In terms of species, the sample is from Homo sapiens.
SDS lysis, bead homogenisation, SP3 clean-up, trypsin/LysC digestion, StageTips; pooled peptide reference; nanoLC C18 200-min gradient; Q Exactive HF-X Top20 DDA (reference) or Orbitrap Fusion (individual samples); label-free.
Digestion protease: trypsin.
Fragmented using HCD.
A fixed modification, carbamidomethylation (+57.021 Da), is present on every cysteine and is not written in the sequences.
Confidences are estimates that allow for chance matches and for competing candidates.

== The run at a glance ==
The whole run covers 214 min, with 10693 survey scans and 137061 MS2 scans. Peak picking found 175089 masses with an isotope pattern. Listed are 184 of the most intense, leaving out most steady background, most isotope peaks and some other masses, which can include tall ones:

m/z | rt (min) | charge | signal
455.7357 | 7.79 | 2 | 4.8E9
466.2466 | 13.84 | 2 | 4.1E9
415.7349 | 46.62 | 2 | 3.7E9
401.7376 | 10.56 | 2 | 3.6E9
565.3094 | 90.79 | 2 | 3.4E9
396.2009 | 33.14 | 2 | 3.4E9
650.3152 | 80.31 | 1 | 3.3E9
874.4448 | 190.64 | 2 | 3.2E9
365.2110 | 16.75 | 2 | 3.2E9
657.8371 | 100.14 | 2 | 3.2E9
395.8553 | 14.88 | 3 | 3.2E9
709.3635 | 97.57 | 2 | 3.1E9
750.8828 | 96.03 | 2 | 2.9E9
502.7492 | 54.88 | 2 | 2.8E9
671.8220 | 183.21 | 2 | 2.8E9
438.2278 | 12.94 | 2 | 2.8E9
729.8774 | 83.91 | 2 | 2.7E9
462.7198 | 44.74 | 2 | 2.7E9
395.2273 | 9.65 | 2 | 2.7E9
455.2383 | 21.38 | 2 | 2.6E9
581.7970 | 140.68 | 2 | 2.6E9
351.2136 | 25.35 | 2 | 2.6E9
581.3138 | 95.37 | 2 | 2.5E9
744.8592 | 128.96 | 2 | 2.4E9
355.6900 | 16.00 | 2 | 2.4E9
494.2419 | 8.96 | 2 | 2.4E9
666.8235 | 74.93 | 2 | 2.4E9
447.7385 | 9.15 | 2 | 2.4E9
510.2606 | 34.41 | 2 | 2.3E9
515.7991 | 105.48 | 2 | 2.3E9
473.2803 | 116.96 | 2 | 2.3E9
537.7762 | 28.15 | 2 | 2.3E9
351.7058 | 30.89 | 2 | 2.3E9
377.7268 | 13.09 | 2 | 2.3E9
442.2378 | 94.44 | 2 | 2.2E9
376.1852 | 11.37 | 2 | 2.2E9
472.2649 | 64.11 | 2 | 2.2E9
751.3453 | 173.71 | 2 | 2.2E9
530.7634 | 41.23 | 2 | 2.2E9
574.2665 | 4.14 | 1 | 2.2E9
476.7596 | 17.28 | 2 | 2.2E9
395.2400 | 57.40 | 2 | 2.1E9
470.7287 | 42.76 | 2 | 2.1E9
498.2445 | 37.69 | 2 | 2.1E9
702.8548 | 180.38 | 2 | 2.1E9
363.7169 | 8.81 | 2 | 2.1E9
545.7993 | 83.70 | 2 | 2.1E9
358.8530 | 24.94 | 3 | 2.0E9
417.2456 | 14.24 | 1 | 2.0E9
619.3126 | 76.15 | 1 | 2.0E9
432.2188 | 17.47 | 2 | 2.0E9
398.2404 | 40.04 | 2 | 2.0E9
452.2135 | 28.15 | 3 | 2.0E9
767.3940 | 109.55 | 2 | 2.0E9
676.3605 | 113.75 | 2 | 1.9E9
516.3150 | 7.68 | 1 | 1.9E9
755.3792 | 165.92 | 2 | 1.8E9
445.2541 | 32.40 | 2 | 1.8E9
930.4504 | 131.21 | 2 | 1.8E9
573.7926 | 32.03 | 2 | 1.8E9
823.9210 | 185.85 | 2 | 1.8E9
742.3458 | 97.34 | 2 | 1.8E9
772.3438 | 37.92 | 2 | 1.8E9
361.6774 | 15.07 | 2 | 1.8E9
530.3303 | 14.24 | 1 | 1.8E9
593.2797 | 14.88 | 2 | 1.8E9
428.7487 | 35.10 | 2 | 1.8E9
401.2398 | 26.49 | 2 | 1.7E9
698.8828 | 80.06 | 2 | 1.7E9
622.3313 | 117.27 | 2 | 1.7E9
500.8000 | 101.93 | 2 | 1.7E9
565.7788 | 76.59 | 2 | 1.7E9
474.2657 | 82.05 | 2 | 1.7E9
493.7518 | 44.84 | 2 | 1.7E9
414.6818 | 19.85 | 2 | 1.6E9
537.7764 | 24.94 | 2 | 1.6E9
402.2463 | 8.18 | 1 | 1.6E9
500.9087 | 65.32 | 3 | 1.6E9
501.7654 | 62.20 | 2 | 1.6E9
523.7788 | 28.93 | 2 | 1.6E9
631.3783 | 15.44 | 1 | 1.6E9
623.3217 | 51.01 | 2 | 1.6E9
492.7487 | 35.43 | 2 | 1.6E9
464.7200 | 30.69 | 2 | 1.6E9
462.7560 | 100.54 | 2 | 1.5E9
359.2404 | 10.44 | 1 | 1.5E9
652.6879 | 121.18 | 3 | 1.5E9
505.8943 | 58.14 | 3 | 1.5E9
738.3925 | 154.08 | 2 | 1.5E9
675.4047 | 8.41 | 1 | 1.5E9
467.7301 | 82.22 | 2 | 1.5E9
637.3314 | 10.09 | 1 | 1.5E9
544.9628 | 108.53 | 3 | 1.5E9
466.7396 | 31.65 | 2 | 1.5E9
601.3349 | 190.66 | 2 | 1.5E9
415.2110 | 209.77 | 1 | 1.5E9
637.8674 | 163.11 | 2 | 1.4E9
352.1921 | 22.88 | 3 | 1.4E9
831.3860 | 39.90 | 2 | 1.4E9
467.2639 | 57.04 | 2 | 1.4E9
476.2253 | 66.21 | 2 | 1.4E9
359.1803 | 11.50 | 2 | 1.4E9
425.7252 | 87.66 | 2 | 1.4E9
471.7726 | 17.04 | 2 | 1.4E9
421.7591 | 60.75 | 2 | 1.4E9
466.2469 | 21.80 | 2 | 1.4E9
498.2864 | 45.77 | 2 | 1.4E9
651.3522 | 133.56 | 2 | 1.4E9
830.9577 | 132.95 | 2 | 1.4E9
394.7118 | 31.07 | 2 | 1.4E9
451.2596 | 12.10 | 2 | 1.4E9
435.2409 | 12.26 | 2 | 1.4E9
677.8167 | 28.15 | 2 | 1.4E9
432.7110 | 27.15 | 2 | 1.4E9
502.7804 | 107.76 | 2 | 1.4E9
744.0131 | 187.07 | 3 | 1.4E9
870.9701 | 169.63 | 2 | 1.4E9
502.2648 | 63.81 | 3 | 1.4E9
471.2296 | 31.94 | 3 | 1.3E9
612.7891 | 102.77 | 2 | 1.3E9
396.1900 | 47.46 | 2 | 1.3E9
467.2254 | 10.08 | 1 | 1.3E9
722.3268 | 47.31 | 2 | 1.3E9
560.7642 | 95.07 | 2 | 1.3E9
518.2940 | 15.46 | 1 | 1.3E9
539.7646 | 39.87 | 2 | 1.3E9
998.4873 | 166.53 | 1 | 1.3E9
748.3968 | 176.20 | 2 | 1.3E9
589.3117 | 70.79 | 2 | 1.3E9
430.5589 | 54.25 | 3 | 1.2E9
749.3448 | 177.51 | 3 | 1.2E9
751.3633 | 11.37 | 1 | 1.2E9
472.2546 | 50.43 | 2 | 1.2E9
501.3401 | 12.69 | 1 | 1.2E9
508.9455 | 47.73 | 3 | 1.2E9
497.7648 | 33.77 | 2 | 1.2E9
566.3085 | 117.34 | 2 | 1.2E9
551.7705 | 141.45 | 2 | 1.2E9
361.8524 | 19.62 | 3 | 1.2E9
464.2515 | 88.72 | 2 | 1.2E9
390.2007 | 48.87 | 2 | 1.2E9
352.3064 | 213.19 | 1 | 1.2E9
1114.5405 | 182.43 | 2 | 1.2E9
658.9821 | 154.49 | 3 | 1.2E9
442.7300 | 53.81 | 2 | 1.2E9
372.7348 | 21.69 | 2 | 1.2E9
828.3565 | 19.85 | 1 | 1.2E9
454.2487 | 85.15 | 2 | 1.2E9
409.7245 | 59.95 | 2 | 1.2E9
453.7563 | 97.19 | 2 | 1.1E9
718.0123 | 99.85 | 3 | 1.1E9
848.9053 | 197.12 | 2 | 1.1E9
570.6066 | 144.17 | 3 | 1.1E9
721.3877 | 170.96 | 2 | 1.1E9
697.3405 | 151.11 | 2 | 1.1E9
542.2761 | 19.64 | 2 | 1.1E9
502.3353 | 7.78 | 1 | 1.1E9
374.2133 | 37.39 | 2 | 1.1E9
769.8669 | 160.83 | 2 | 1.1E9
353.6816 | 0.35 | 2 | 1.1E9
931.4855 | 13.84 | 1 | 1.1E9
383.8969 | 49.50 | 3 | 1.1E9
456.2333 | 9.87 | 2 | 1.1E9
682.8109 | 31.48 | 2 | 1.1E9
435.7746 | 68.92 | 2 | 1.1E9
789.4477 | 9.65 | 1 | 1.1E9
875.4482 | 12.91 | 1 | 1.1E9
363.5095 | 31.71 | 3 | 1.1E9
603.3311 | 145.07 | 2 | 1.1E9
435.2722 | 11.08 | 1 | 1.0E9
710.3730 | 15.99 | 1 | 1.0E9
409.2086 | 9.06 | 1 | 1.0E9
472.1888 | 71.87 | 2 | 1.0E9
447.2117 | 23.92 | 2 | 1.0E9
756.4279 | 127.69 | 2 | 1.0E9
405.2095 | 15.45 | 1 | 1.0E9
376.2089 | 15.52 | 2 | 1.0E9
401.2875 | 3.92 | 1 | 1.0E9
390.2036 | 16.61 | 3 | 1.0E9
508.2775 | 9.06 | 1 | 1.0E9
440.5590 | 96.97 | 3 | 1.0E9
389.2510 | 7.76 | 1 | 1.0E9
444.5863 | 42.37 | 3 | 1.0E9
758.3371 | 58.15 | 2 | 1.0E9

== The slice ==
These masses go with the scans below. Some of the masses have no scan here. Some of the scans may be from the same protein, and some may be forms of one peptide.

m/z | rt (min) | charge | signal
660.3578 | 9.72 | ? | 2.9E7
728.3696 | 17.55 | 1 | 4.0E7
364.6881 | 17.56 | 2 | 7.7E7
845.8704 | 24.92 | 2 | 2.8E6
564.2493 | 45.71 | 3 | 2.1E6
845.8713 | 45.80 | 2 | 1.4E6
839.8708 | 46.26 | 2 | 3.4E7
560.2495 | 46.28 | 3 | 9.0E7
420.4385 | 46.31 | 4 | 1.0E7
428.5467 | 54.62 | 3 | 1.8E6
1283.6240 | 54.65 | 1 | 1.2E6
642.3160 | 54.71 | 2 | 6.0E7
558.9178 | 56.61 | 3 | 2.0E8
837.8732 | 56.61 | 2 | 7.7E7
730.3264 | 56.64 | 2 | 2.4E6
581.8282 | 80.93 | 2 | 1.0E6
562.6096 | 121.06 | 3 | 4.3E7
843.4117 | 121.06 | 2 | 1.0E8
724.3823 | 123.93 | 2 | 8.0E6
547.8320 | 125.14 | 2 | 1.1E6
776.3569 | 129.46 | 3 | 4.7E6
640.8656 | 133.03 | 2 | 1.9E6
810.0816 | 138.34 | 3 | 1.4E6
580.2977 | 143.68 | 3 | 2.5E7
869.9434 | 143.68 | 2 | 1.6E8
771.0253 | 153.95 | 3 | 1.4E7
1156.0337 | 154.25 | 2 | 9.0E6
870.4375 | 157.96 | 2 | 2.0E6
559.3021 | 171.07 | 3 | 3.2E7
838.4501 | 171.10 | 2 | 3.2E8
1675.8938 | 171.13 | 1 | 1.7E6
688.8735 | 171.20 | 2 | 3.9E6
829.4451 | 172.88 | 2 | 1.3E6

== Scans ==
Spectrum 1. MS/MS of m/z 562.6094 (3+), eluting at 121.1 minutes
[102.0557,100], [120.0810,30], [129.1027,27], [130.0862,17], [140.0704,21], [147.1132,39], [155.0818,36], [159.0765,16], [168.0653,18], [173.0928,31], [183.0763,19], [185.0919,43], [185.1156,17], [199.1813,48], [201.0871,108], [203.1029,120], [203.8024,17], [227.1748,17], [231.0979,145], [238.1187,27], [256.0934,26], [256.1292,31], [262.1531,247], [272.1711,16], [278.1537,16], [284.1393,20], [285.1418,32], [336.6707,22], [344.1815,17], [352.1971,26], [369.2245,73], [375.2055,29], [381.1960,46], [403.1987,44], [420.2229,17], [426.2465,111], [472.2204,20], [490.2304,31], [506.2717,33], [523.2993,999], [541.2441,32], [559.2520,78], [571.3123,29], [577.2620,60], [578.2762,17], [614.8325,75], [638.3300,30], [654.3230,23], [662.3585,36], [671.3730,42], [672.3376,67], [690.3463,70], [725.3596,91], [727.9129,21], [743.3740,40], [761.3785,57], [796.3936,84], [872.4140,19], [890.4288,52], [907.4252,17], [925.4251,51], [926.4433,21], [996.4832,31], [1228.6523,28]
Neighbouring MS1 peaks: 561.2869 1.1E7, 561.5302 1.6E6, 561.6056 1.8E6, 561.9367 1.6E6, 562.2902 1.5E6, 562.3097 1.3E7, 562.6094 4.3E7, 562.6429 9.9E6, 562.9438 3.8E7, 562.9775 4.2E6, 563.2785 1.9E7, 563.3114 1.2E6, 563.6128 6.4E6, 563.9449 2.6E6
Fragment assignments:
mz,ion
102.0557,imm. E
120.0810,imm. F
155.0818,internal-PG
159.0765,internal-SA
173.0928,internal-AE-CO
183.0763,internal-AE-H2O
185.0919,b2
185.1156,y3^2+
201.0871,internal-AE
238.1187,b3-H2O
256.1292,b3
262.1531,y5^2+
272.1711,y2
352.1971,y3-NH3
369.2245,y3
375.2055,a4
403.1987,b4
426.2465,y4
472.2204,b5-H2O
490.2304,b5
506.2717,y5-NH3
523.2993,y5
559.2520,b6-H2O
577.2620,b6
638.3300,y6
672.3376,b7-H2O
690.3463,b7
725.3596,y7
743.3740,b8-H2O
761.3785,b8
796.3936,y8
872.4140,b9-H2O
890.4288,b9
907.4252,y9-H2O
996.4832,y10
What it could be: {"PSAFSSLAEASDPGPPR": "99%"}

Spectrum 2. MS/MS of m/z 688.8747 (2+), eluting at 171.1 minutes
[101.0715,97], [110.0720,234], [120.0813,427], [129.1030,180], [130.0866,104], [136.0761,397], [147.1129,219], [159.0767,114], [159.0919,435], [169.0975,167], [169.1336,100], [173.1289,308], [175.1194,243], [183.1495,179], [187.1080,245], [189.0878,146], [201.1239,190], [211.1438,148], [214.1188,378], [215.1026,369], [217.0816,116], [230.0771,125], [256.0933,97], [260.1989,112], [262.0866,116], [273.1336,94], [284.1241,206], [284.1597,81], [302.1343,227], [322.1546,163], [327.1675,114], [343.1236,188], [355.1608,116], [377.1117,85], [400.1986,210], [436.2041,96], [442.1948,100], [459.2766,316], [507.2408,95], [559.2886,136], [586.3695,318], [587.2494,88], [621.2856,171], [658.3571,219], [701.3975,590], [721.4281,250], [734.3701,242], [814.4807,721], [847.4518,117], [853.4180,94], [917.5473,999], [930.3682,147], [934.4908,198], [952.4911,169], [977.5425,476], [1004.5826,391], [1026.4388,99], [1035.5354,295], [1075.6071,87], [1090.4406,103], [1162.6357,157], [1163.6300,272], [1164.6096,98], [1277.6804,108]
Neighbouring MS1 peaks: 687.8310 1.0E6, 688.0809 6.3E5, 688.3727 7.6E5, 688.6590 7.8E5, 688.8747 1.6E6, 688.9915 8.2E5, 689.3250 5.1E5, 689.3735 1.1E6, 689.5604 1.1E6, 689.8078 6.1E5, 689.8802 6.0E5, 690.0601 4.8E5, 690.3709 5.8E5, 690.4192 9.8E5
Fragment assignments:
mz,ion
101.0715,imm. Q
129.1030,y1-H2O
130.0866,y1-NH3
136.0761,imm. Y
147.1129,y1
187.1080,a2
215.1026,b2
260.1989,y2
284.1241,b3-H2O
284.1597,internal-SPV
302.1343,b3
355.1608,b4-H2O
442.1948,b5-H2O
459.2766,y8^2+
559.2886,internal-PVYQA
658.3571,internal-PVYQAV
721.4281,y6
917.5473,y8
1004.5826,y9
1075.6071,y10
1162.6357,y11
1277.6804,y12
What it could be: {"VDSASPVYQAVIK": "99%"}

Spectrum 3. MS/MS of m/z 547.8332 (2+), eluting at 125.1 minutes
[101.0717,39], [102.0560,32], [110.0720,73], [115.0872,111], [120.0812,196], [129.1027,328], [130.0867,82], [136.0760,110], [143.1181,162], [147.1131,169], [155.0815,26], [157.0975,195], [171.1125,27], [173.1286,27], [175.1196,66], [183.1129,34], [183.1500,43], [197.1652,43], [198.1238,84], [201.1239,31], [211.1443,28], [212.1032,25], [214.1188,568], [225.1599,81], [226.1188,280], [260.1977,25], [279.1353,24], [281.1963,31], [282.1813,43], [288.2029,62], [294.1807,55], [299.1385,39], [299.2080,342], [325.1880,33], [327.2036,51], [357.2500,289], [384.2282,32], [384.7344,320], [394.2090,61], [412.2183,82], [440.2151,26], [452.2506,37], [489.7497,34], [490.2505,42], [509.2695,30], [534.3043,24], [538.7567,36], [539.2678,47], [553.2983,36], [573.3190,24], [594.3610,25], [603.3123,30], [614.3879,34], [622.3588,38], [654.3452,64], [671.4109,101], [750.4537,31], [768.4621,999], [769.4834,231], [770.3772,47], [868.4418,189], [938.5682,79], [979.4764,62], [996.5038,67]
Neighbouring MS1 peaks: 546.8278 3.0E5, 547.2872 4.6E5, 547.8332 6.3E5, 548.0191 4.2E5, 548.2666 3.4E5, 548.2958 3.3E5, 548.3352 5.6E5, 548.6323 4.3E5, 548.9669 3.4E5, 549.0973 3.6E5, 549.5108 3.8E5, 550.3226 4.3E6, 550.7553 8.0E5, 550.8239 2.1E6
Fragment assignments:
mz,ion
129.1027,a2
130.0867,y1-NH3
143.1181,internal-GL-CO
147.1131,y1
155.0815,internal-PG
157.0975,b2
171.1125,internal-GL
173.1286,internal-SL-CO
183.1129,internal-SL-H2O
183.1500,internal-LP-CO
201.1239,internal-SL
211.1443,internal-LP
212.1032,internal-PGG
214.1188,b3
260.1977,y2
299.2080,a4
325.1880,internal-GLPG
327.2036,b4
357.2500,y3
384.7344,y8^2+
412.2183,internal-PGGSL
509.2695,internal-PGGSLP
614.3879,y6
671.4109,y7
750.4537,y8-H2O
768.4621,y8
938.5682,y10
What it could be: {"GVGLPGGSLPIK": "99%"}

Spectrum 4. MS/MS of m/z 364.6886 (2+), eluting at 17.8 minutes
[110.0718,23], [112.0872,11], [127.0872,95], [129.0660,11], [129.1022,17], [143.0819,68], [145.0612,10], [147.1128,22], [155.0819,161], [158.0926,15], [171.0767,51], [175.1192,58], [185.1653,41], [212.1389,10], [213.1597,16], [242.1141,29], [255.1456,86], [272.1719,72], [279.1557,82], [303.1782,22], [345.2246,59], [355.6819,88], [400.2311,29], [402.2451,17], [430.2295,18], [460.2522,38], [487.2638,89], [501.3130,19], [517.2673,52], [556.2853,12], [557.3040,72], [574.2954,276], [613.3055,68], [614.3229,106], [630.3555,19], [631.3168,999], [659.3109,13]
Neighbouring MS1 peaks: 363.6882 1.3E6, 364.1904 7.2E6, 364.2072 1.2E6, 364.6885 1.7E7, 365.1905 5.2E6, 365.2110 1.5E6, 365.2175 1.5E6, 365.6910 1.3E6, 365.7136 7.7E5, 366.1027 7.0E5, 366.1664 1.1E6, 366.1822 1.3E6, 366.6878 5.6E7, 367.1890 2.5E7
Fragment assignments:
mz,ion
112.0872,imm. R-NH3
127.0872,a2
145.0612,internal-GS
155.0819,b2
158.0926,y1-NH3
175.1192,y1
242.1141,b3
255.1456,y2-NH3
272.1719,y2
355.6819,parent-H2O^2+
400.2311,y3
487.2638,y4
556.2853,y5-H2O
574.2954,y5
613.3055,y6-H2O
631.3168,y6
What it could be: {"PGSSQPR": "99%"}

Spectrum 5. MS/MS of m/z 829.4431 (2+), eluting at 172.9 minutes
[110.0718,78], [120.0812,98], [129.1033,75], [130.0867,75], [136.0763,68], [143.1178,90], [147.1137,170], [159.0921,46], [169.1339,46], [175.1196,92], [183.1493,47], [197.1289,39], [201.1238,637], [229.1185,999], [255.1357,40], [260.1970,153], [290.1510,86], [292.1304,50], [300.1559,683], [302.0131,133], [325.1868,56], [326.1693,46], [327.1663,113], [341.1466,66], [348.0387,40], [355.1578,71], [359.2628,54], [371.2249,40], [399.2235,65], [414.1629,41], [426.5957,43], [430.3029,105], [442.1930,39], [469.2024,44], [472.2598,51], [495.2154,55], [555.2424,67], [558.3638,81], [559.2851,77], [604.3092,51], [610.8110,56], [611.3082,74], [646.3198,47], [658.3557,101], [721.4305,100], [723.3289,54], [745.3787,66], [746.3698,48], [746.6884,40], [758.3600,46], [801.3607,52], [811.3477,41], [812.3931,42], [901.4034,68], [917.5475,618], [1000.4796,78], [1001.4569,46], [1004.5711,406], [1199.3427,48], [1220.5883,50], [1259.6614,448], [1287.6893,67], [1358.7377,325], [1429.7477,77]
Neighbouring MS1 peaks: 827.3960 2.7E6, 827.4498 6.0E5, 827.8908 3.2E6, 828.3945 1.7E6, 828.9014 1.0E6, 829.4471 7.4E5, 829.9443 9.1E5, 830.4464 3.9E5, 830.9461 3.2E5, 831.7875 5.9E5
Against scan 2, this peptide measures about 281.14 Da heavier. Shared peaks include scan 2's y1, y2, y6, y8 and y9.
Fragment assignments:
mz,ion
129.1033,y1-H2O
130.0867,y1-NH3
136.0763,imm. Y
147.1137,y1
169.1339,internal-PV-CO
197.1289,internal-PV
201.1238,a2
229.1185,b2
260.1970,y2
292.1304,internal-YQ
300.1559,b3
359.2628,y3
399.2235,b4
430.3029,y4
558.3638,y5
559.2851,internal-PVYQA
658.3557,internal-PVYQAV
721.4305,y6
723.3289,b8-H2O
917.5475,y8
1004.5711,y9
1259.6614,y12
1358.7377,y13
1429.7477,y14
What it could be: {"DLAVD[-18.0106]SASPVYQAVIK": "55%", "DLAVDS[-18.0106]ASPVYQAVIK": "30%"}
The site of the modification is ambiguous.

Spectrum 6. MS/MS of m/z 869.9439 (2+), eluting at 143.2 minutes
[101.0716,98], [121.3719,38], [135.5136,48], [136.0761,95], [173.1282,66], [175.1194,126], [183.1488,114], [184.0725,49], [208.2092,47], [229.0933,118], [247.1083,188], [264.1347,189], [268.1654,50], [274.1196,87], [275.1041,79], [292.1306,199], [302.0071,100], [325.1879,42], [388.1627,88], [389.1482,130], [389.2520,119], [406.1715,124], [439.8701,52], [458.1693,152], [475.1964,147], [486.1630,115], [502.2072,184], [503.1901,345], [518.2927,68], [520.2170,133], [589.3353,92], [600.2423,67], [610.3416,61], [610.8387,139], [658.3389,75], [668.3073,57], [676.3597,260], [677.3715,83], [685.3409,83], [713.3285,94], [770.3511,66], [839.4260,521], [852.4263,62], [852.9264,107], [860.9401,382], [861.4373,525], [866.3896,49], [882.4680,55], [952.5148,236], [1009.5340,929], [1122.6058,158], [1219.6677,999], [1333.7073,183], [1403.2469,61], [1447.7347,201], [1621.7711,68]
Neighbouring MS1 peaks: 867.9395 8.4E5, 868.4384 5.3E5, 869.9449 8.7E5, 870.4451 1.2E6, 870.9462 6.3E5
Fragment assignments:
mz,ion
101.0716,a1
136.0761,imm. Y
175.1194,y1
229.0933,internal-NN
264.1347,a2
268.1654,internal-PIG
274.1196,b2-H2O
275.1041,b2-NH3
292.1306,b2
325.1879,internal-NPI
388.1627,b3-H2O
389.1482,b3-NH3
389.2520,y3
406.1715,b3
502.2072,b4-H2O
503.1901,b4-NH3
518.2927,y4
520.2170,b4
589.3353,y5
600.2423,b5-NH3
610.3416,y11^2+
676.3597,y6
713.3285,b6-NH3
770.3511,b7-NH3
839.4260,y7
860.9401,parent-H2O^2+
861.4373,parent-NH3^2+
952.5148,y8
1009.5340,y9
1122.6058,y10
1219.6677,y11
1333.7073,y12
1447.7347,y13
What it could be: {"QYNNPIGLYSAETLR": "99%"}

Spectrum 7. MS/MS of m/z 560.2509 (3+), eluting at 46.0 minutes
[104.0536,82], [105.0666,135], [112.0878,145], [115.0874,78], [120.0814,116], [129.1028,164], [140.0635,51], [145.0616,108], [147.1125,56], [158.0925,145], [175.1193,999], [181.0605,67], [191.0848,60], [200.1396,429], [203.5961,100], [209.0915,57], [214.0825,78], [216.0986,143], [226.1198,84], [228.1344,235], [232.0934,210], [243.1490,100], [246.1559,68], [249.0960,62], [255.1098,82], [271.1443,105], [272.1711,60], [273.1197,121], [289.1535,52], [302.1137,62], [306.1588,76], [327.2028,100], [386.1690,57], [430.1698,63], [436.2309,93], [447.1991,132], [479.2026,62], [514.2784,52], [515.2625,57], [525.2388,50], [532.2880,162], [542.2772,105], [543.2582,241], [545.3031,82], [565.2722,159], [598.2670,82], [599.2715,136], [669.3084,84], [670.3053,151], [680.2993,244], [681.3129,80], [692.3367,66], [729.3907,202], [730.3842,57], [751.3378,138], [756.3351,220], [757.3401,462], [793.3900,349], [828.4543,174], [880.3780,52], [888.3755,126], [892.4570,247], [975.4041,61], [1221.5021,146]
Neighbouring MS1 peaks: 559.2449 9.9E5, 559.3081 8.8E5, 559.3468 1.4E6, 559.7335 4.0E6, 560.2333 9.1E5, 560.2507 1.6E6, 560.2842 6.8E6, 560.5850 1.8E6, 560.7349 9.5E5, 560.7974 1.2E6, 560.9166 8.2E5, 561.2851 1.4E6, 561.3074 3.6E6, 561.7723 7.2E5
Fragment assignments:
mz,ion
112.0878,imm. R-NH3
158.0925,y1-NH3
175.1193,y1
216.0986,b2
246.1559,y2
436.2309,y3
565.2722,y4
680.2993,y5
751.3378,y6
880.3780,y7
1221.5021,y10
What it could be: {"SQNKPEDEADEW[+3.9949]AR": "90%"}

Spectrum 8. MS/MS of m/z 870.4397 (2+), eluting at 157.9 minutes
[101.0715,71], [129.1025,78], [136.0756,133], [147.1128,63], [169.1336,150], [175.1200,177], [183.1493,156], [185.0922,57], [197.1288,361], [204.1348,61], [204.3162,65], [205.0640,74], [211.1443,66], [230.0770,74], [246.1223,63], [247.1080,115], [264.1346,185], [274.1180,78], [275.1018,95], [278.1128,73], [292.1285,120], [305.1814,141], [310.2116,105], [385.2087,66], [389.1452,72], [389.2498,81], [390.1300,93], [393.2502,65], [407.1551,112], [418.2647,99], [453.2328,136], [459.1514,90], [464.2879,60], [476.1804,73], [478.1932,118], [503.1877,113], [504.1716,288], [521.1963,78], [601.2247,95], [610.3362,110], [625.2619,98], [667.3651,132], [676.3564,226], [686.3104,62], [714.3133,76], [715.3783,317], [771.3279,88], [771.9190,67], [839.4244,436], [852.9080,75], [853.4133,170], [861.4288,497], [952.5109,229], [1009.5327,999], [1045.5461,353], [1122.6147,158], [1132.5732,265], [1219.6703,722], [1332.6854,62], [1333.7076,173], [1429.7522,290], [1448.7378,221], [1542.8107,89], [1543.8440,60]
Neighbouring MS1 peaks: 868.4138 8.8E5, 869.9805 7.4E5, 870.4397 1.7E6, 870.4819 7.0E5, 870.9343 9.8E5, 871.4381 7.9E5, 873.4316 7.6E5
Compared with scan 6, the neutral mass is about 0.99 Da heavier. The peaks in common include scan 6's y6, y7, y8, y9, y10, y11, y11^2+ and y12. Shifted by that mass: that scan's b3 to 407.1551, b4 to 521.1963, y13 to 1448.7378.
Fragment assignments:
mz,ion
101.0715,a1
136.0756,imm. Y
175.1200,y1
183.1493,internal-PI-CO
211.1443,internal-PI
230.0770,internal-N[+0.9840]N
264.1346,a2
274.1180,b2-H2O
275.1018,b2-NH3
292.1285,b2
389.1452,b3-H2O
389.2498,y3
390.1300,b3-NH3
407.1551,b3
503.1877,b4-H2O
504.1716,b4-NH3
521.1963,b4
601.2247,b5-NH3
610.3362,y11^2+
667.3651,y12^2+
676.3564,y6
714.3133,b6-NH3
771.3279,b7-NH3
839.4244,y7
861.4288,parent-H2O^2+
952.5109,y8
1009.5327,y9
1122.6147,y10
1219.6703,y11
1333.7076,y12
1448.7378,y13
What it could be: {"QYN[+0.9840]NPIGLYSAETLR": "90%"}

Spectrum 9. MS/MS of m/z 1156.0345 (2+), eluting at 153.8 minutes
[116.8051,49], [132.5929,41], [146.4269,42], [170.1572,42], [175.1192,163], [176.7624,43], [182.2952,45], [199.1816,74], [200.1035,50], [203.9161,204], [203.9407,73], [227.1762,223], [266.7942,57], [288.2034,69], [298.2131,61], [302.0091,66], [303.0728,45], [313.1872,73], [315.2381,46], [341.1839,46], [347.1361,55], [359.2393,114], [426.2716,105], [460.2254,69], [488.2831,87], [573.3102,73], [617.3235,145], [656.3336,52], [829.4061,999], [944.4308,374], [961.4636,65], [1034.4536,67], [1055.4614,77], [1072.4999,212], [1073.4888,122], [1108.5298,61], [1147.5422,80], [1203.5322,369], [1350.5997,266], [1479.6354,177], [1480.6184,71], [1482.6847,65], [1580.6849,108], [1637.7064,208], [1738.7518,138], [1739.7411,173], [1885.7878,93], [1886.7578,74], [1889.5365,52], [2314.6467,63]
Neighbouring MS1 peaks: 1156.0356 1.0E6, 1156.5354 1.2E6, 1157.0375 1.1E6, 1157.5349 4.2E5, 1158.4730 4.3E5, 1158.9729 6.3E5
Fragment assignments:
mz,ion
175.1192,y1
199.1816,a2
200.1035,internal-AQ
227.1762,b2
288.2034,y2
298.2131,b3
313.1872,internal-LAQ
347.1361,internal-AQM[+15.9949]
359.2393,y3
426.2716,b4
460.2254,internal-LAQM[+15.9949]
488.2831,y4
573.3102,b5
617.3235,y5
656.3336,b6-H2O
829.4061,y7
944.4308,y8
961.4636,b9
1034.4536,y18-NH3^2+
1055.4614,y9-NH3
1072.4999,y9
1108.5298,b10
1203.5322,y10
1350.5997,y11
1479.6354,y12
1482.6847,b13
1580.6849,y13
1637.7064,y14
1738.7518,y15
1739.7411,y15 iso1
1885.7878,y16
What it could be: {"ILAQM[+15.9949]TGTEFMQDPDEEALR": "99%"}

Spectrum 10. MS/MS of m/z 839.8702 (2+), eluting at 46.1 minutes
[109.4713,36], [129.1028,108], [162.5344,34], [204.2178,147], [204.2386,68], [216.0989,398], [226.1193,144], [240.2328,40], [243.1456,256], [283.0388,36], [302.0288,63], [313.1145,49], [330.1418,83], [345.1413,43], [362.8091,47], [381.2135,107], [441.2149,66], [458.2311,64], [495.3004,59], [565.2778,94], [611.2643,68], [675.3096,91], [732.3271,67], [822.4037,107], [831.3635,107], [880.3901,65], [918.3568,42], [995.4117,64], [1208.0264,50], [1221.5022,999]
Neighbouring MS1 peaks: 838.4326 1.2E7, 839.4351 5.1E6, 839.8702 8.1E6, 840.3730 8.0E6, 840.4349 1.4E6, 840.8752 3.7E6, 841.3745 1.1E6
Fragment assignments:
mz,ion
216.0989,b2
243.1456,internal-NK
313.1145,b3-NH3
330.1418,b3
441.2149,b4-NH3
458.2311,b4
565.2778,y4
611.2643,y10^2+
675.3096,y11^2+
732.3271,y12^2+
831.3635,parent-NH3^2+
880.3901,y7
995.4117,y8
1221.5022,y10
What it could be: {"SQNKPEDEADEW[+3.9949]AR": "35%"}

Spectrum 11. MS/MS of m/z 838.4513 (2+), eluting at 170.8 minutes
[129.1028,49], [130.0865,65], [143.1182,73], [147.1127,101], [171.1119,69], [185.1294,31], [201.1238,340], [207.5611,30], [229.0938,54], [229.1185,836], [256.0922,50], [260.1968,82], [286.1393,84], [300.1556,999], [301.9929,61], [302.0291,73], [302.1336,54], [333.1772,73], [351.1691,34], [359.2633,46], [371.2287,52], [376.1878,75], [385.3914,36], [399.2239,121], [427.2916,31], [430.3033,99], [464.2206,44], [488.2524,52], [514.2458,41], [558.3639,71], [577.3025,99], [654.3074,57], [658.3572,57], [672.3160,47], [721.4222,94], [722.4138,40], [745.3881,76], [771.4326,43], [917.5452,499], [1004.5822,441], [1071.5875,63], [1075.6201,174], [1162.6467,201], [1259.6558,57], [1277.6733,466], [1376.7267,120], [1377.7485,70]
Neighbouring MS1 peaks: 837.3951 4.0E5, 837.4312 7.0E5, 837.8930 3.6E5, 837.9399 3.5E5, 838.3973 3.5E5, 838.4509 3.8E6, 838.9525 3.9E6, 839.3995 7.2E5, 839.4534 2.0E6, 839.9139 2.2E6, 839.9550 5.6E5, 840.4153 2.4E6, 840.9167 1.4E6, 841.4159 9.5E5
Compared with scan 2, this peptide measures about 299.15 Da heavier. Recurring here: that scan's y1, y2, y6, y8, y9, y10, y11 and y12. Shifted by that mass: scan 2's b2 to 514.2458 (b5 here).
Fragment assignments:
mz,ion
129.1028,y1-H2O
130.0865,y1-NH3
143.1182,internal-AV-CO
147.1127,y1
171.1119,internal-AV
185.1294,internal-LA
201.1238,a2
229.1185,b2
260.1968,y2
286.1393,internal-AVD
300.1556,b3
302.1336,internal-VDS
359.2633,y3
371.2287,a4
399.2239,b4
430.3033,y4
488.2524,internal-PVYQ
514.2458,b5
558.3639,y5
654.3074,b7-H2O
658.3572,internal-PVYQAV
672.3160,b7
721.4222,y6
917.5452,y8
1004.5822,y9
1075.6201,y10
1162.6467,y11
1259.6558,y12-H2O
1277.6733,y12
1376.7267,y13
What it could be: {"DLAVDSASPVYQAVIK": "99%"}

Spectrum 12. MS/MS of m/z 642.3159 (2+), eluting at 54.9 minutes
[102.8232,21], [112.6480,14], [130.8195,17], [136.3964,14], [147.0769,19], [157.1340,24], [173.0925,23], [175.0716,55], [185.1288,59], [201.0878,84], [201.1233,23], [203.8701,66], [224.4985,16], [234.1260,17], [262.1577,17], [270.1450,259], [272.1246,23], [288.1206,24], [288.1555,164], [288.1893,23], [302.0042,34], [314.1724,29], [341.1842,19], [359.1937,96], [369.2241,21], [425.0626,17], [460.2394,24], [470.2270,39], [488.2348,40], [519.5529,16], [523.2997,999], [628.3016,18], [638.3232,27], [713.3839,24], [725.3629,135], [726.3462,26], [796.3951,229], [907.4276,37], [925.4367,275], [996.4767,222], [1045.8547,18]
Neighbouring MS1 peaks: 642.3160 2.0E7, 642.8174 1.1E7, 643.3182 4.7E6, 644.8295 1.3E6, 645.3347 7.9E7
Relative to scan 1, this peptide measures about 402.19 Da lighter. Shared peaks include scan 1's y3, y5, y6, y7, y8 and y10. Moved by the same mass: that scan's b6 to 175.0716 (b2 here), b7 to 288.1555 (b3 here), b8 to 359.1937 (b4 here), b9 to 488.2348 (b5 here).
Fragment assignments:
mz,ion
147.0769,a2
157.1340,internal-LA-CO
173.0925,internal-AE-CO
175.0716,b2
185.1288,internal-LA
201.0878,internal-AE
201.1233,internal-SL
270.1450,b3-H2O
272.1246,internal-AEA
288.1206,internal-EAS
288.1555,b3
314.1724,internal-LAE
341.1842,b4-H2O
359.1937,b4
369.2241,y3
460.2394,a5
470.2270,b5-H2O
488.2348,b5
523.2997,y5
638.3232,y6
725.3629,y7
796.3951,y8
907.4276,y9-H2O
925.4367,y9
996.4767,y10
What it could be: {"SSLAEASDPGPPR": "99%"}

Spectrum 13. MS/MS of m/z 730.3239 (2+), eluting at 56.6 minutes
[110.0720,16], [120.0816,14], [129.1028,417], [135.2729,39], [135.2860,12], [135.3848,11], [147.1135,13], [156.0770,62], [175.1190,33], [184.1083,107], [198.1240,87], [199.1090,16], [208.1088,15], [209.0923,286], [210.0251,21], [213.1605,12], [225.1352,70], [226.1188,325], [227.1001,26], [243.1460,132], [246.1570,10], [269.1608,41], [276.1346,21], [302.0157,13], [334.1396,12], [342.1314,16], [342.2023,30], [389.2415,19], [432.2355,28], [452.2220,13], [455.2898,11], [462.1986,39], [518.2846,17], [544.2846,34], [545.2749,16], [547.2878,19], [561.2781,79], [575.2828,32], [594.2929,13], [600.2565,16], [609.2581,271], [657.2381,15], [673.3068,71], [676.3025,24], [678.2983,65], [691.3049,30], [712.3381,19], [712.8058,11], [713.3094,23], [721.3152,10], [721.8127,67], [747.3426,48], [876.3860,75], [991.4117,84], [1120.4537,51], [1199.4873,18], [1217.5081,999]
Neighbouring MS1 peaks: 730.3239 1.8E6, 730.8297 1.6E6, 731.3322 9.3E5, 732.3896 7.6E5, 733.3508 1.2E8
Fragment assignments:
mz,ion
175.1190,y1
225.1352,b2-H2O
226.1188,b2-NH3
243.1460,b2
246.1570,y2
342.1314,internal-PED
432.2355,y3
561.2781,y4
600.2565,y10-H2O^2+
609.2581,y10^2+
657.2381,internal-PEDEAD
673.3068,y11^2+
676.3025,y5
713.3094,b6
721.3152,parent-H2O^2+
721.8127,parent-NH3^2+
747.3426,y6
876.3860,y7
991.4117,y8
1120.4537,y9
1199.4873,y10-H2O
1217.5081,y10
What it could be: {"NKPEDEADEWAR": "99%"}

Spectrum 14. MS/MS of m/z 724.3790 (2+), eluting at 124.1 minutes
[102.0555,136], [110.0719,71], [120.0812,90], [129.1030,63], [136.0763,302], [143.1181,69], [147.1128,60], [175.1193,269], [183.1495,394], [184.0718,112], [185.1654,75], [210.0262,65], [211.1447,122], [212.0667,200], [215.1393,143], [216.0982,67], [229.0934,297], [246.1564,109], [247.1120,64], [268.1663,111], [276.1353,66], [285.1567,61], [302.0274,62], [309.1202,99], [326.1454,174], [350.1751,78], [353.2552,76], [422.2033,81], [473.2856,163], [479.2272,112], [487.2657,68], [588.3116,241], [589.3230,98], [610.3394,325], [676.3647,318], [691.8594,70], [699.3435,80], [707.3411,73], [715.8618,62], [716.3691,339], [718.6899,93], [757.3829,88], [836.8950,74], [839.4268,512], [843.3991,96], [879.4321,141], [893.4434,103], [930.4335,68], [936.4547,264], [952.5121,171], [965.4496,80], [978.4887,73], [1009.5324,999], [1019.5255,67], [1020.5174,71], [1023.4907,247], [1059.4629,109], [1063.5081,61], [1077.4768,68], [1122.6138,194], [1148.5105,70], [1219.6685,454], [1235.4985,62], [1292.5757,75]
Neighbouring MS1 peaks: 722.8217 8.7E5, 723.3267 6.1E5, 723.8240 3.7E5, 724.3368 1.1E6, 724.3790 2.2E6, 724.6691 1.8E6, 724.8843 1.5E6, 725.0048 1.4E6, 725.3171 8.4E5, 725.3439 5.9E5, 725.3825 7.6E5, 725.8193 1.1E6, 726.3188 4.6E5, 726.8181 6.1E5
Compared with scan 6, the neutral mass is about 291.13 Da lighter. Shared peaks include that scan's y1, y6, y7, y8, y9, y10, y11 and y11^2+. Shifted by that mass: that scan's b4 to 229.0934 (b2 here).
Fragment assignments:
mz,ion
102.0555,imm. E
136.0763,imm. Y
175.1193,y1
183.1495,internal-PI-CO
211.1447,internal-PI
212.0667,b2-NH3
215.1393,internal-TL
229.0934,b2
268.1663,internal-PIG
309.1202,b3-NH3
326.1454,b3
422.2033,b4-NH3
479.2272,b5-NH3
610.3394,y11^2+
676.3647,y6
715.8618,parent-NH3^2+
839.4268,y7
952.5121,y8
1009.5324,y9
1122.6138,y10
1219.6685,y11
What it could be: {"NNPIGLYSAETLR": "99%"}

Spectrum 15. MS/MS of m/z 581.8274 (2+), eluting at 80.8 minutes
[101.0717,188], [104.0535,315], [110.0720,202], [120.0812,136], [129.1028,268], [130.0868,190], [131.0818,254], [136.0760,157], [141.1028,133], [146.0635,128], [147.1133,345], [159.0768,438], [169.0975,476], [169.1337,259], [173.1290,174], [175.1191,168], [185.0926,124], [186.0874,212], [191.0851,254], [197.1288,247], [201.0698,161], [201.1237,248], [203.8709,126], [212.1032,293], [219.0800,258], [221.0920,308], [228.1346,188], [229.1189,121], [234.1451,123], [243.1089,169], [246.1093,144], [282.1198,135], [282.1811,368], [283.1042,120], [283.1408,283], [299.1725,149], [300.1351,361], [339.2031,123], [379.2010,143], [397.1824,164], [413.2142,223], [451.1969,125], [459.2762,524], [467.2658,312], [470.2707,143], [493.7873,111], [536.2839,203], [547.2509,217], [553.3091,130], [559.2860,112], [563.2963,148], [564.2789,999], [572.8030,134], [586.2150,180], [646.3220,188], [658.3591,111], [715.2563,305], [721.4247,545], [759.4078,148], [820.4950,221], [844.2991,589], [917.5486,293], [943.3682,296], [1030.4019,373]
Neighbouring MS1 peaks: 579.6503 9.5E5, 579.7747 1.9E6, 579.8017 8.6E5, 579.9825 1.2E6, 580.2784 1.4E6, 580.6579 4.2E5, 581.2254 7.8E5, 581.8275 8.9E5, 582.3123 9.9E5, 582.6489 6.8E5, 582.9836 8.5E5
Compared with scan 2, the neutral mass is about 214.09 Da lighter. Shared peaks include scan 2's y1, y6, y8 and y8^2+.
Fragment assignments:
mz,ion
101.0717,imm. Q
129.1028,y1-H2O
130.0868,y1-NH3
131.0818,a2
136.0760,imm. Y
147.1133,y1
159.0768,b2
246.1093,b3
299.1725,internal-QAV
459.2762,y8^2+
493.7873,y9-H2O^2+
559.2860,internal-PVYQA
658.3591,internal-PVYQAV
721.4247,y6
820.4950,y7
917.5486,y8
What it could be: {"SASPVYQAVIK": "99%"}

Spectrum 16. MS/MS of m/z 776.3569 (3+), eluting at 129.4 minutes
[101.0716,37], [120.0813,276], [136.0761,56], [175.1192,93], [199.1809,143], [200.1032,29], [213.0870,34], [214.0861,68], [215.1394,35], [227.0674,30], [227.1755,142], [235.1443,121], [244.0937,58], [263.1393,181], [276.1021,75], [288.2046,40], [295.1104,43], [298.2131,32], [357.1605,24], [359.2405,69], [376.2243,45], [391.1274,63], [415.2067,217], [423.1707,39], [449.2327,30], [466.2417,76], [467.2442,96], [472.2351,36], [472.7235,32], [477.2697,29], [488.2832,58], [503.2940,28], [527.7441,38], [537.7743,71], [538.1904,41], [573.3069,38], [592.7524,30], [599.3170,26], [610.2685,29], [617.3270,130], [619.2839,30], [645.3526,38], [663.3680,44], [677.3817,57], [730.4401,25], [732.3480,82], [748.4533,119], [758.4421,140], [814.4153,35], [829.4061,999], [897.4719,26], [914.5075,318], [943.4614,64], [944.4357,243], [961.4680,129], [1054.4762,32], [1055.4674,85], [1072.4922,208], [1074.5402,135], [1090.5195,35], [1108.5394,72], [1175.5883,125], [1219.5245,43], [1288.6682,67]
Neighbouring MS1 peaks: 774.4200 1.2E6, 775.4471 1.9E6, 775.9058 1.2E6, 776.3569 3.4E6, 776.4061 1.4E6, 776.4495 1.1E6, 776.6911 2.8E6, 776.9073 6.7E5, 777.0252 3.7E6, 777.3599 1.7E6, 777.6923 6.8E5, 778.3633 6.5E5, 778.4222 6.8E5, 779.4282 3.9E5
Relative to scan 9, this peptide measures about 15.99 Da heavier. Shared peaks include that scan's y1, y2, y3, y4, y5, y7, y8 and y9. Moved by the same mass: that scan's y10 to 1219.5245.
Fragment assignments:
mz,ion
101.0716,imm. Q
120.0813,imm. F
175.1192,y1
199.1809,a2
200.1032,internal-AQ
213.0870,internal-DP
227.1755,b2
244.0937,internal-QD
276.1021,internal-QM[+15.9949]
288.2046,y2
295.1104,internal-FM[+15.9949]
298.2131,b3
359.2405,y3
391.1274,internal-M[+15.9949]QD
415.2067,y7^2+
423.1707,internal-FM[+15.9949]Q
472.7235,y8^2+
488.2832,y4
527.7441,y9-H2O^2+
573.3069,b5
599.3170,y5-H2O
610.2685,y10^2+
617.3270,y5
732.3480,y6
814.4153,b8-H2O
829.4061,y7
897.4719,b9-CH4SO
943.4614,b9-H2O
944.4357,y8
961.4680,b9
1054.4762,y9-H2O
1055.4674,y9-NH3
1072.4922,y9
1090.5195,b10-H2O
1108.5394,b10
1219.5245,y10
What it could be: {"ILAQM[+15.9949]TGTEFM[+15.9949]QDPDEEALR": "99%"}

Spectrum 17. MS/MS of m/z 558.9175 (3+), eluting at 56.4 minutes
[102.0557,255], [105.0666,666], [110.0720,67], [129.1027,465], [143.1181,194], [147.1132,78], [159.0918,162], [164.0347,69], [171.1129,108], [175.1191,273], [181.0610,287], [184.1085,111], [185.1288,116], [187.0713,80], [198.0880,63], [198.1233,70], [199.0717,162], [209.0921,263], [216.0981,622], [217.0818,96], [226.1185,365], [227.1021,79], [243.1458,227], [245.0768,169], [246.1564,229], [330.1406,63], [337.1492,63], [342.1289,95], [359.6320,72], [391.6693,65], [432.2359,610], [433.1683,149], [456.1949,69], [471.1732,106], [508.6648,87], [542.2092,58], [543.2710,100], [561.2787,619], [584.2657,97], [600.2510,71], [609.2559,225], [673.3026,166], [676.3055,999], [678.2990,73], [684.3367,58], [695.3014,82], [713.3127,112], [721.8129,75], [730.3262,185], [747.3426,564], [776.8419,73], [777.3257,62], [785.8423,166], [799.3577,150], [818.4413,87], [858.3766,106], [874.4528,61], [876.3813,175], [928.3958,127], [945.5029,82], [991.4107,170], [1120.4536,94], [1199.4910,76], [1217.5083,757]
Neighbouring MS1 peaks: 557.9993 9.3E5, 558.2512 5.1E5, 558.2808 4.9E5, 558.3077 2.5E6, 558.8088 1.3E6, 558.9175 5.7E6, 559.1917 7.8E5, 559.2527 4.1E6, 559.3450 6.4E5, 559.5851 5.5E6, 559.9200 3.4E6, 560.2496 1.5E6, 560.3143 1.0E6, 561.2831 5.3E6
Against scan 7, this peptide measures about 4.00 Da lighter. The peaks in common include that scan's b2, y1 and y2. Moved by the same mass: that scan's y3 to 432.2359, y4 to 561.2787, y5 to 676.3055, y6 to 747.3426, y7 to 876.3813.
Fragment assignments:
mz,ion
102.0557,imm. E
159.0918,imm. W
175.1191,y1
187.0713,internal-AD
198.0880,b2-H2O
199.0717,b2-NH3
209.0921,internal-PE-H2O
216.0981,b2
217.0818,internal-ED-CO
227.1021,internal-PE
243.1458,internal-NK
245.0768,internal-ED
246.1564,y2
330.1406,b3
342.1289,internal-PED
391.6693,b7-NH3^2+
432.2359,y3
456.1949,b8-NH3^2+
471.1732,internal-PEDE
542.2092,internal-PEDEA
543.2710,y4-H2O
561.2787,y4
600.2510,y10-H2O^2+
609.2559,y10^2+
673.3026,y11^2+
676.3055,y5
684.3367,b6
721.8129,y12-NH3^2+
730.3262,y12^2+
747.3426,y6
785.8423,y13-NH3^2+
799.3577,b7
858.3766,y7-H2O
876.3813,y7
928.3958,b8
991.4107,y8
1120.4536,y9
1199.4910,y10-H2O
1217.5083,y10
What it could be: {"SQNKPEDEADEWAR": "99%"}

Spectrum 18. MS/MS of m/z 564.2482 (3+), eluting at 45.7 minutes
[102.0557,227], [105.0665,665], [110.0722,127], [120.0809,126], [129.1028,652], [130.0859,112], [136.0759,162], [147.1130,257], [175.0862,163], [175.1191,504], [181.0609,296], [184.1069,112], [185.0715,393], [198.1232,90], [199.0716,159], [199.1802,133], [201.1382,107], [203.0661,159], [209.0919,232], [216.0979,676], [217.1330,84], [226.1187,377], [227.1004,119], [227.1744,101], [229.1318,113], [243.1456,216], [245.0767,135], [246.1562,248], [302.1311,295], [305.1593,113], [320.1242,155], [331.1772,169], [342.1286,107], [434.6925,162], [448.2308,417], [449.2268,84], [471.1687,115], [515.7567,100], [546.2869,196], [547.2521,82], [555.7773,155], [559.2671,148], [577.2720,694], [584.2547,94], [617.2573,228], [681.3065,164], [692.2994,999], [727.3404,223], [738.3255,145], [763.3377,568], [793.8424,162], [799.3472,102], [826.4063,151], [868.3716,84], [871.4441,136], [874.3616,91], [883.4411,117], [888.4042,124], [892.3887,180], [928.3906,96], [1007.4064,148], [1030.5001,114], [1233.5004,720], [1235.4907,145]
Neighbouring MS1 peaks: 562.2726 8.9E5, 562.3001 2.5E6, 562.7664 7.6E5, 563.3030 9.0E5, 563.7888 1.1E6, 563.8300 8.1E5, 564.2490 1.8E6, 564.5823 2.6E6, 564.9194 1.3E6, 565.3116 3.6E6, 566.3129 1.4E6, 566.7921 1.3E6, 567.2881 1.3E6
Against scan 17, the neutral mass is about 15.99 Da heavier. Recurring here: that scan's b2, y1 and y2. Shifted by that mass: scan 17's y3 to 448.2308, y4 to 577.2720, y5 to 692.2994, y6 to 763.3377, y7 to 892.3887.
Fragment assignments:
mz,ion
102.0557,imm. E
175.1191,y1
199.0716,b2-NH3
209.0919,internal-PE-H2O
216.0979,b2
227.1004,internal-PE
229.1318,y2-NH3
243.1456,internal-NK
245.0767,internal-ED
246.1562,y2
342.1286,internal-PED
448.2308,y3
471.1687,internal-PEDE
559.2671,y4-H2O
577.2720,y4
617.2573,y10^2+
681.3065,y11^2+
692.2994,y5
738.3255,y12^2+
763.3377,y6
793.8424,y13-NH3^2+
874.3616,y7-H2O
892.3887,y7
1007.4064,y8
1233.5004,y10
What it could be: {"SQNKPEDEADEW[+15.9949]AR": "90%"}

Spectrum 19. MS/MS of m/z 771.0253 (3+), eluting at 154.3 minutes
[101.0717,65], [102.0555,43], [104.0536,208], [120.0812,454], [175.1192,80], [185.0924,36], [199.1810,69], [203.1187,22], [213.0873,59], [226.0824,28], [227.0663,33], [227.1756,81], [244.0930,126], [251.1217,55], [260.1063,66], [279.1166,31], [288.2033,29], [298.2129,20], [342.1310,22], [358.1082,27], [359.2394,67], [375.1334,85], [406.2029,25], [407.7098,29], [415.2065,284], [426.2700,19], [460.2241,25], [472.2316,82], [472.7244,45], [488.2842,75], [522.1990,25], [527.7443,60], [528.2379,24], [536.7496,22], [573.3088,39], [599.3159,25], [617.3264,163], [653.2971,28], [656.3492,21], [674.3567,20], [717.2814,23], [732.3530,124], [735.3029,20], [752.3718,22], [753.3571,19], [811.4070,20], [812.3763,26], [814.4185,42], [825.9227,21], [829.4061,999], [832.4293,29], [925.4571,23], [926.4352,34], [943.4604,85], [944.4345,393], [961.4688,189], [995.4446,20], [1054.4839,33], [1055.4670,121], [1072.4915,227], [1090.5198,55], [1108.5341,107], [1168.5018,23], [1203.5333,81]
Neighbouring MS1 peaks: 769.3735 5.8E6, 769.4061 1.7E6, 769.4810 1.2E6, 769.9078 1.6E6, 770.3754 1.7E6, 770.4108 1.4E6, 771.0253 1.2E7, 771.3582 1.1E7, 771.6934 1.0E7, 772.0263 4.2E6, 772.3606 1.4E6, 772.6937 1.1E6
Same neutral mass as scan 9, in a different charge state and at about the same time. Shared peaks include that scan's y2, y3, y4, y5, y7, y8, y9 and y10.
Fragment assignments:
mz,ion
101.0717,imm. Q
102.0555,imm. E
104.0536,imm. M
120.0812,imm. F
175.1192,y1
185.0924,internal-DP-CO
199.1810,a2
213.0873,internal-DP
227.1756,b2
244.0930,internal-QD
251.1217,internal-FM-CO
260.1063,internal-MQ
279.1166,internal-FM
288.2033,y2
298.2129,b3
342.1310,internal-PDE
359.2394,y3
375.1334,internal-MQD
406.2029,y7-H2O^2+
415.2065,y7^2+
426.2700,b4
460.2241,internal-LAQM[+15.9949]
472.7244,y8^2+
488.2842,y4
522.1990,internal-FMQD
527.7443,y9-H2O^2+
528.2379,y9-NH3^2+
536.7496,y9^2+
573.3088,b5
599.3159,y5-H2O
617.3264,y5
656.3492,b6-H2O
674.3567,b6
732.3530,y6
812.3763,y7-NH3
814.4185,b8-H2O
829.4061,y7
832.4293,b8
943.4604,b9-H2O
944.4345,y8
961.4688,b9
1054.4839,y9-H2O
1055.4670,y9-NH3
1072.4915,y9
1090.5198,b10-H2O
1108.5341,b10
1203.5333,y10
What it could be: {"ILAQM[+15.9949]TGTEFMQDPDEEALR": "99%"}

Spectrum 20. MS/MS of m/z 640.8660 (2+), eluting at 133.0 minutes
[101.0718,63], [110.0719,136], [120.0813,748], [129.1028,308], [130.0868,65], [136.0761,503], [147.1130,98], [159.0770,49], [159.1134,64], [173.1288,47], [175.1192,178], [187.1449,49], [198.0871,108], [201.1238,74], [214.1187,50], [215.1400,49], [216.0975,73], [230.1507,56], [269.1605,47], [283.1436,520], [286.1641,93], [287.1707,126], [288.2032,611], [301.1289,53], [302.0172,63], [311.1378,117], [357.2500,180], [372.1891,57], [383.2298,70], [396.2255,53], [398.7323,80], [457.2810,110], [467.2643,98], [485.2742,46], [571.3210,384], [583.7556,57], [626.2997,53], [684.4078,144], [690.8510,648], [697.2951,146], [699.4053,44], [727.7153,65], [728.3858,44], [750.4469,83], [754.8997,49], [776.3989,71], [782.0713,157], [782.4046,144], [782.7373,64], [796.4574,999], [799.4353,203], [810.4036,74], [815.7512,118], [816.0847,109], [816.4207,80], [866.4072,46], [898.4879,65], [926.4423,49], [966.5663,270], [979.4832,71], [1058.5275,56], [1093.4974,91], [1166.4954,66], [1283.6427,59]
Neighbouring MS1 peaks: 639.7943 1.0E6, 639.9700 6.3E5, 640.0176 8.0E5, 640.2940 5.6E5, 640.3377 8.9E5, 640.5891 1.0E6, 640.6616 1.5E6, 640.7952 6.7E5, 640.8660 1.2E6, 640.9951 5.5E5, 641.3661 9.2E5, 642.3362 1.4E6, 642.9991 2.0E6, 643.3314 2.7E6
Fragment assignments:
mz,ion
129.1028,y1-H2O
130.0868,y1-NH3
147.1130,y1
159.0770,b2
198.0871,b3-H2O
214.1187,internal-GVG
216.0975,b3
357.2500,y3
372.1891,b5
398.7323,y8^2+
457.2810,a6
467.2643,b6-H2O
485.2742,b6
699.4053,y7
796.4574,y8
966.5663,y10
What it could be: {"ASGVGLPGGS[+27.9949]LPIK": "85%"}

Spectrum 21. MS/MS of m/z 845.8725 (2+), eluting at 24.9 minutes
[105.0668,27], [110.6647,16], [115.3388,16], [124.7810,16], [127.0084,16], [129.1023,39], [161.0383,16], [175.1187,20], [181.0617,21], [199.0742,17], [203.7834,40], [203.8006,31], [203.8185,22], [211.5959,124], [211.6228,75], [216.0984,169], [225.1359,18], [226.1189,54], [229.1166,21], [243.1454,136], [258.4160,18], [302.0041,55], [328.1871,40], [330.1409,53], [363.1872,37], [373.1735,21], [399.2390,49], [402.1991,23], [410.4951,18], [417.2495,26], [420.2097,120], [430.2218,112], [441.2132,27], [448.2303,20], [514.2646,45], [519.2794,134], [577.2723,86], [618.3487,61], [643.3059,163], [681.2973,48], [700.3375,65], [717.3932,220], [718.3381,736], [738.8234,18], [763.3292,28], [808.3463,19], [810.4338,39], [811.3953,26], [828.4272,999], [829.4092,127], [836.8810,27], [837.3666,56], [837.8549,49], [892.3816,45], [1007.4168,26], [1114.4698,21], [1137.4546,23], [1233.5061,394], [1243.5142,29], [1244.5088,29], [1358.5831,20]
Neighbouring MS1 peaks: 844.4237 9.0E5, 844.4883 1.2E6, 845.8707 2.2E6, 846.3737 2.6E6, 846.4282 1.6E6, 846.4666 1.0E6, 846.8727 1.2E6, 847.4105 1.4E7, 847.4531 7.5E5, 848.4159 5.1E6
Same neutral mass as scan 18, at another charge, but 21 min earlier. Recurring here: that scan's y1, y3, y4, y6, y7, y8, y10 and y11^2+.
Fragment assignments:
mz,ion
175.1187,y1
199.0742,b2-NH3
216.0984,b2
330.1409,b3
430.2218,y3-H2O
441.2132,b4-NH3
448.2303,y3
577.2723,y4
681.2973,y11^2+
763.3292,y6
837.3666,parent-NH3^2+
892.3816,y7
1007.4168,y8
1114.4698,b10
1233.5061,y10
1243.5142,b11
1244.5088,b11 iso1
What it could be: {"SQNKPEDEADEW[+15.9949]AR": "75%"}

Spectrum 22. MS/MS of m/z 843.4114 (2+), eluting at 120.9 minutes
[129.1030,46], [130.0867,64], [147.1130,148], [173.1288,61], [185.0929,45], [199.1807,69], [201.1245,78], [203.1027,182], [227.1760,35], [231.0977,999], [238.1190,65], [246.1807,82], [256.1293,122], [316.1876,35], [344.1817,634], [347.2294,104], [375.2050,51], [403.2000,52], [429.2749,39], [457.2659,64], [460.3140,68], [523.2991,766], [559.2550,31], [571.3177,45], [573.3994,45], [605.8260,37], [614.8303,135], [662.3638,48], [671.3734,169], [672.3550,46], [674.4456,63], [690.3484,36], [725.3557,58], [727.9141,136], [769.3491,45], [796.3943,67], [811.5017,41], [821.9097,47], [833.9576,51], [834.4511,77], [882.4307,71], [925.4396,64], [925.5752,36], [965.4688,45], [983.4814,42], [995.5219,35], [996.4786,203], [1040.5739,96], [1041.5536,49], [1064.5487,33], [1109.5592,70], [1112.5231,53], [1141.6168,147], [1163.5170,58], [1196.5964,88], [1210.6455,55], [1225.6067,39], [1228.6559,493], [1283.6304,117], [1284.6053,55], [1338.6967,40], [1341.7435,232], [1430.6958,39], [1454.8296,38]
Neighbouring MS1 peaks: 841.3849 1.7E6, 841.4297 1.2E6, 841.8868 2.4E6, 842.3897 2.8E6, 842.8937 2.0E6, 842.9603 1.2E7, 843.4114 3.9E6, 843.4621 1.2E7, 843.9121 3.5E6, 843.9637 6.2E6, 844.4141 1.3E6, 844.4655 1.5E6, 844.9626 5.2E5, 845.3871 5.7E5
Same neutral mass as scan 1, at another charge and at about the same time. Recurring here: scan 1's b2, b3, b4, b7, y5, y7, y8 and y10.
Fragment assignments:
mz,ion
185.0929,b2
238.1190,b3-H2O
256.1293,b3
375.2050,a4
403.2000,b4
523.2991,y5
559.2550,b6-H2O
690.3484,b7
725.3557,y7
796.3943,y8
925.4396,y9
996.4786,y10
1109.5592,y11
1163.5170,b12
1196.5964,y12
1283.6304,y13
1430.6958,y14
What it could be: {"PSAFSSLAEASDPGPPR": "99%"}

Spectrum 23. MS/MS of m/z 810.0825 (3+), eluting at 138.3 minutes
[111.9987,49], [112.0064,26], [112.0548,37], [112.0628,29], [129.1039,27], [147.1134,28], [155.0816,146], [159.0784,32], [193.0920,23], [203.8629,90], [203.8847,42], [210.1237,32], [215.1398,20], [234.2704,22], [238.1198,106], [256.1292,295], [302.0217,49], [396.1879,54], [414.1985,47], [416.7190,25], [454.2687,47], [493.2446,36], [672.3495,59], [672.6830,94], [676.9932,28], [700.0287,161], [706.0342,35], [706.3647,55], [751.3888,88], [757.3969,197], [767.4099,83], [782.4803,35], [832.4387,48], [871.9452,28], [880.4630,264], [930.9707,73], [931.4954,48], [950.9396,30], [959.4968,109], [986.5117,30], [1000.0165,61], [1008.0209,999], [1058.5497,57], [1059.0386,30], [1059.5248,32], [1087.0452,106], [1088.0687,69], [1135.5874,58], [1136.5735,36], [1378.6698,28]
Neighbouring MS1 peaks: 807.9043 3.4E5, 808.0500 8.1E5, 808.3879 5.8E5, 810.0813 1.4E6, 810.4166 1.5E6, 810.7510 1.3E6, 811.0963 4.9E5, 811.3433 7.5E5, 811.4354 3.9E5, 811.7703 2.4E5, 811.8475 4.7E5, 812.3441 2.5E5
Fragment assignments:
mz,ion
155.0816,internal-PG
159.0784,b2
238.1198,b3-H2O
256.1292,b3
396.1879,b5-H2O
414.1985,b5
416.7190,y8^2+
493.2446,b6-H2O
757.3969,y22^3+
767.4099,y14^2+
832.4387,y8
871.9452,y16-NH3^2+
880.4630,y16^2+
930.9707,y17^2+
959.4968,y18^2+
1000.0165,b20^2+
1008.0209,y19^2+
1058.5497,y20^2+
1087.0452,y21^2+
1135.5874,y22^2+
What it could be: {"ASPGTPGTPELRPTFSPAFSRPSA": "90%"}

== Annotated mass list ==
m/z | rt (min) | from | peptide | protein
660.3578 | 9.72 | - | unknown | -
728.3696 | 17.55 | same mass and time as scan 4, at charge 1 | PGSSQPR | LDB3
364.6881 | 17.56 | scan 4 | PGSSQPR | LDB3
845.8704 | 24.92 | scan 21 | SQNKPEDEADEW[+15.9949]AR (uncertain) | LDB3, if the peptide is right
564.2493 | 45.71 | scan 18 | SQNKPEDEADEW[+15.9949]AR | LDB3
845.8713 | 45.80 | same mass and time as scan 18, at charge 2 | SQNKPEDEADEW[+15.9949]AR | LDB3
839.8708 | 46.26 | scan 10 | SQNKPEDEADEW[+3.9949]AR (only a guess) | LDB3, if the peptide is right
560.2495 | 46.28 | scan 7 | SQNKPEDEADEW[+3.9949]AR | LDB3
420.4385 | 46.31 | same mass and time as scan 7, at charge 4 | SQNKPEDEADEW[+3.9949]AR | LDB3
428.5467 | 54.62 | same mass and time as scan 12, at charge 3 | SSLAEASDPGPPR | LDB3
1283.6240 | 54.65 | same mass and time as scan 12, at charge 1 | SSLAEASDPGPPR | LDB3
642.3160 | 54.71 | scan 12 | SSLAEASDPGPPR | LDB3
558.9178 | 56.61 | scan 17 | SQNKPEDEADEWAR | LDB3
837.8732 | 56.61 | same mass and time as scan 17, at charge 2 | SQNKPEDEADEWAR | LDB3
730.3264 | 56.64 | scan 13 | NKPEDEADEWAR | LDB3
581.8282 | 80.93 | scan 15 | SASPVYQAVIK | LDB3
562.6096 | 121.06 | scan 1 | PSAFSSLAEASDPGPPR | LDB3
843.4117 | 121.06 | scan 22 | PSAFSSLAEASDPGPPR | LDB3
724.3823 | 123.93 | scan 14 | NNPIGLYSAETLR | LDB3
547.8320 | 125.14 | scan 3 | GVGLPGGSLPIK | LDB3
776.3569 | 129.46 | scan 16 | ILAQM[+15.9949]TGTEFM[+15.9949]QDPDEEALR | LDB3
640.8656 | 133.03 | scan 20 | ASGVGLPGGS[+27.9949]LPIK | LDB3
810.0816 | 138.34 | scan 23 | ASPGTPGTPELRPTFSPAFSRPSA | LDB3
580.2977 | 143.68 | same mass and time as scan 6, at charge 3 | QYNNPIGLYSAETLR | LDB3
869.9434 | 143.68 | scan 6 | QYNNPIGLYSAETLR | LDB3
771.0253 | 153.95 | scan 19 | ILAQM[+15.9949]TGTEFMQDPDEEALR | LDB3
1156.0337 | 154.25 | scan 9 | ILAQM[+15.9949]TGTEFMQDPDEEALR | LDB3
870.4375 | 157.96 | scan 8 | QYN[+0.9840]NPIGLYSAETLR | LDB3
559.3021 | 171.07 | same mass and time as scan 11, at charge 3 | DLAVDSASPVYQAVIK | LDB3
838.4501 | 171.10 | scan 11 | DLAVDSASPVYQAVIK | LDB3
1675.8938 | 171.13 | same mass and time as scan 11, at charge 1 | DLAVDSASPVYQAVIK | LDB3
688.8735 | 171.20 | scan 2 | VDSASPVYQAVIK | LDB3
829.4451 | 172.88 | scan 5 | DLAVD[-18.0106]SASPVYQAVIK (site uncertain) | LDB3

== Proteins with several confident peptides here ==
- Scans 1, 2, 3, 4, 5, 6, 7, 8, 9, 11, 12, 13, 14, 15, 16, 17, 18, 19, 20, 22 and 23: 14 peptides of LIM domain-binding protein 3 (LDB3, O75112). These scans cover residues 128-165, 187-208, 222-265 and 277-296 of its 727 residues. Scans 10 and 21 may belong here too.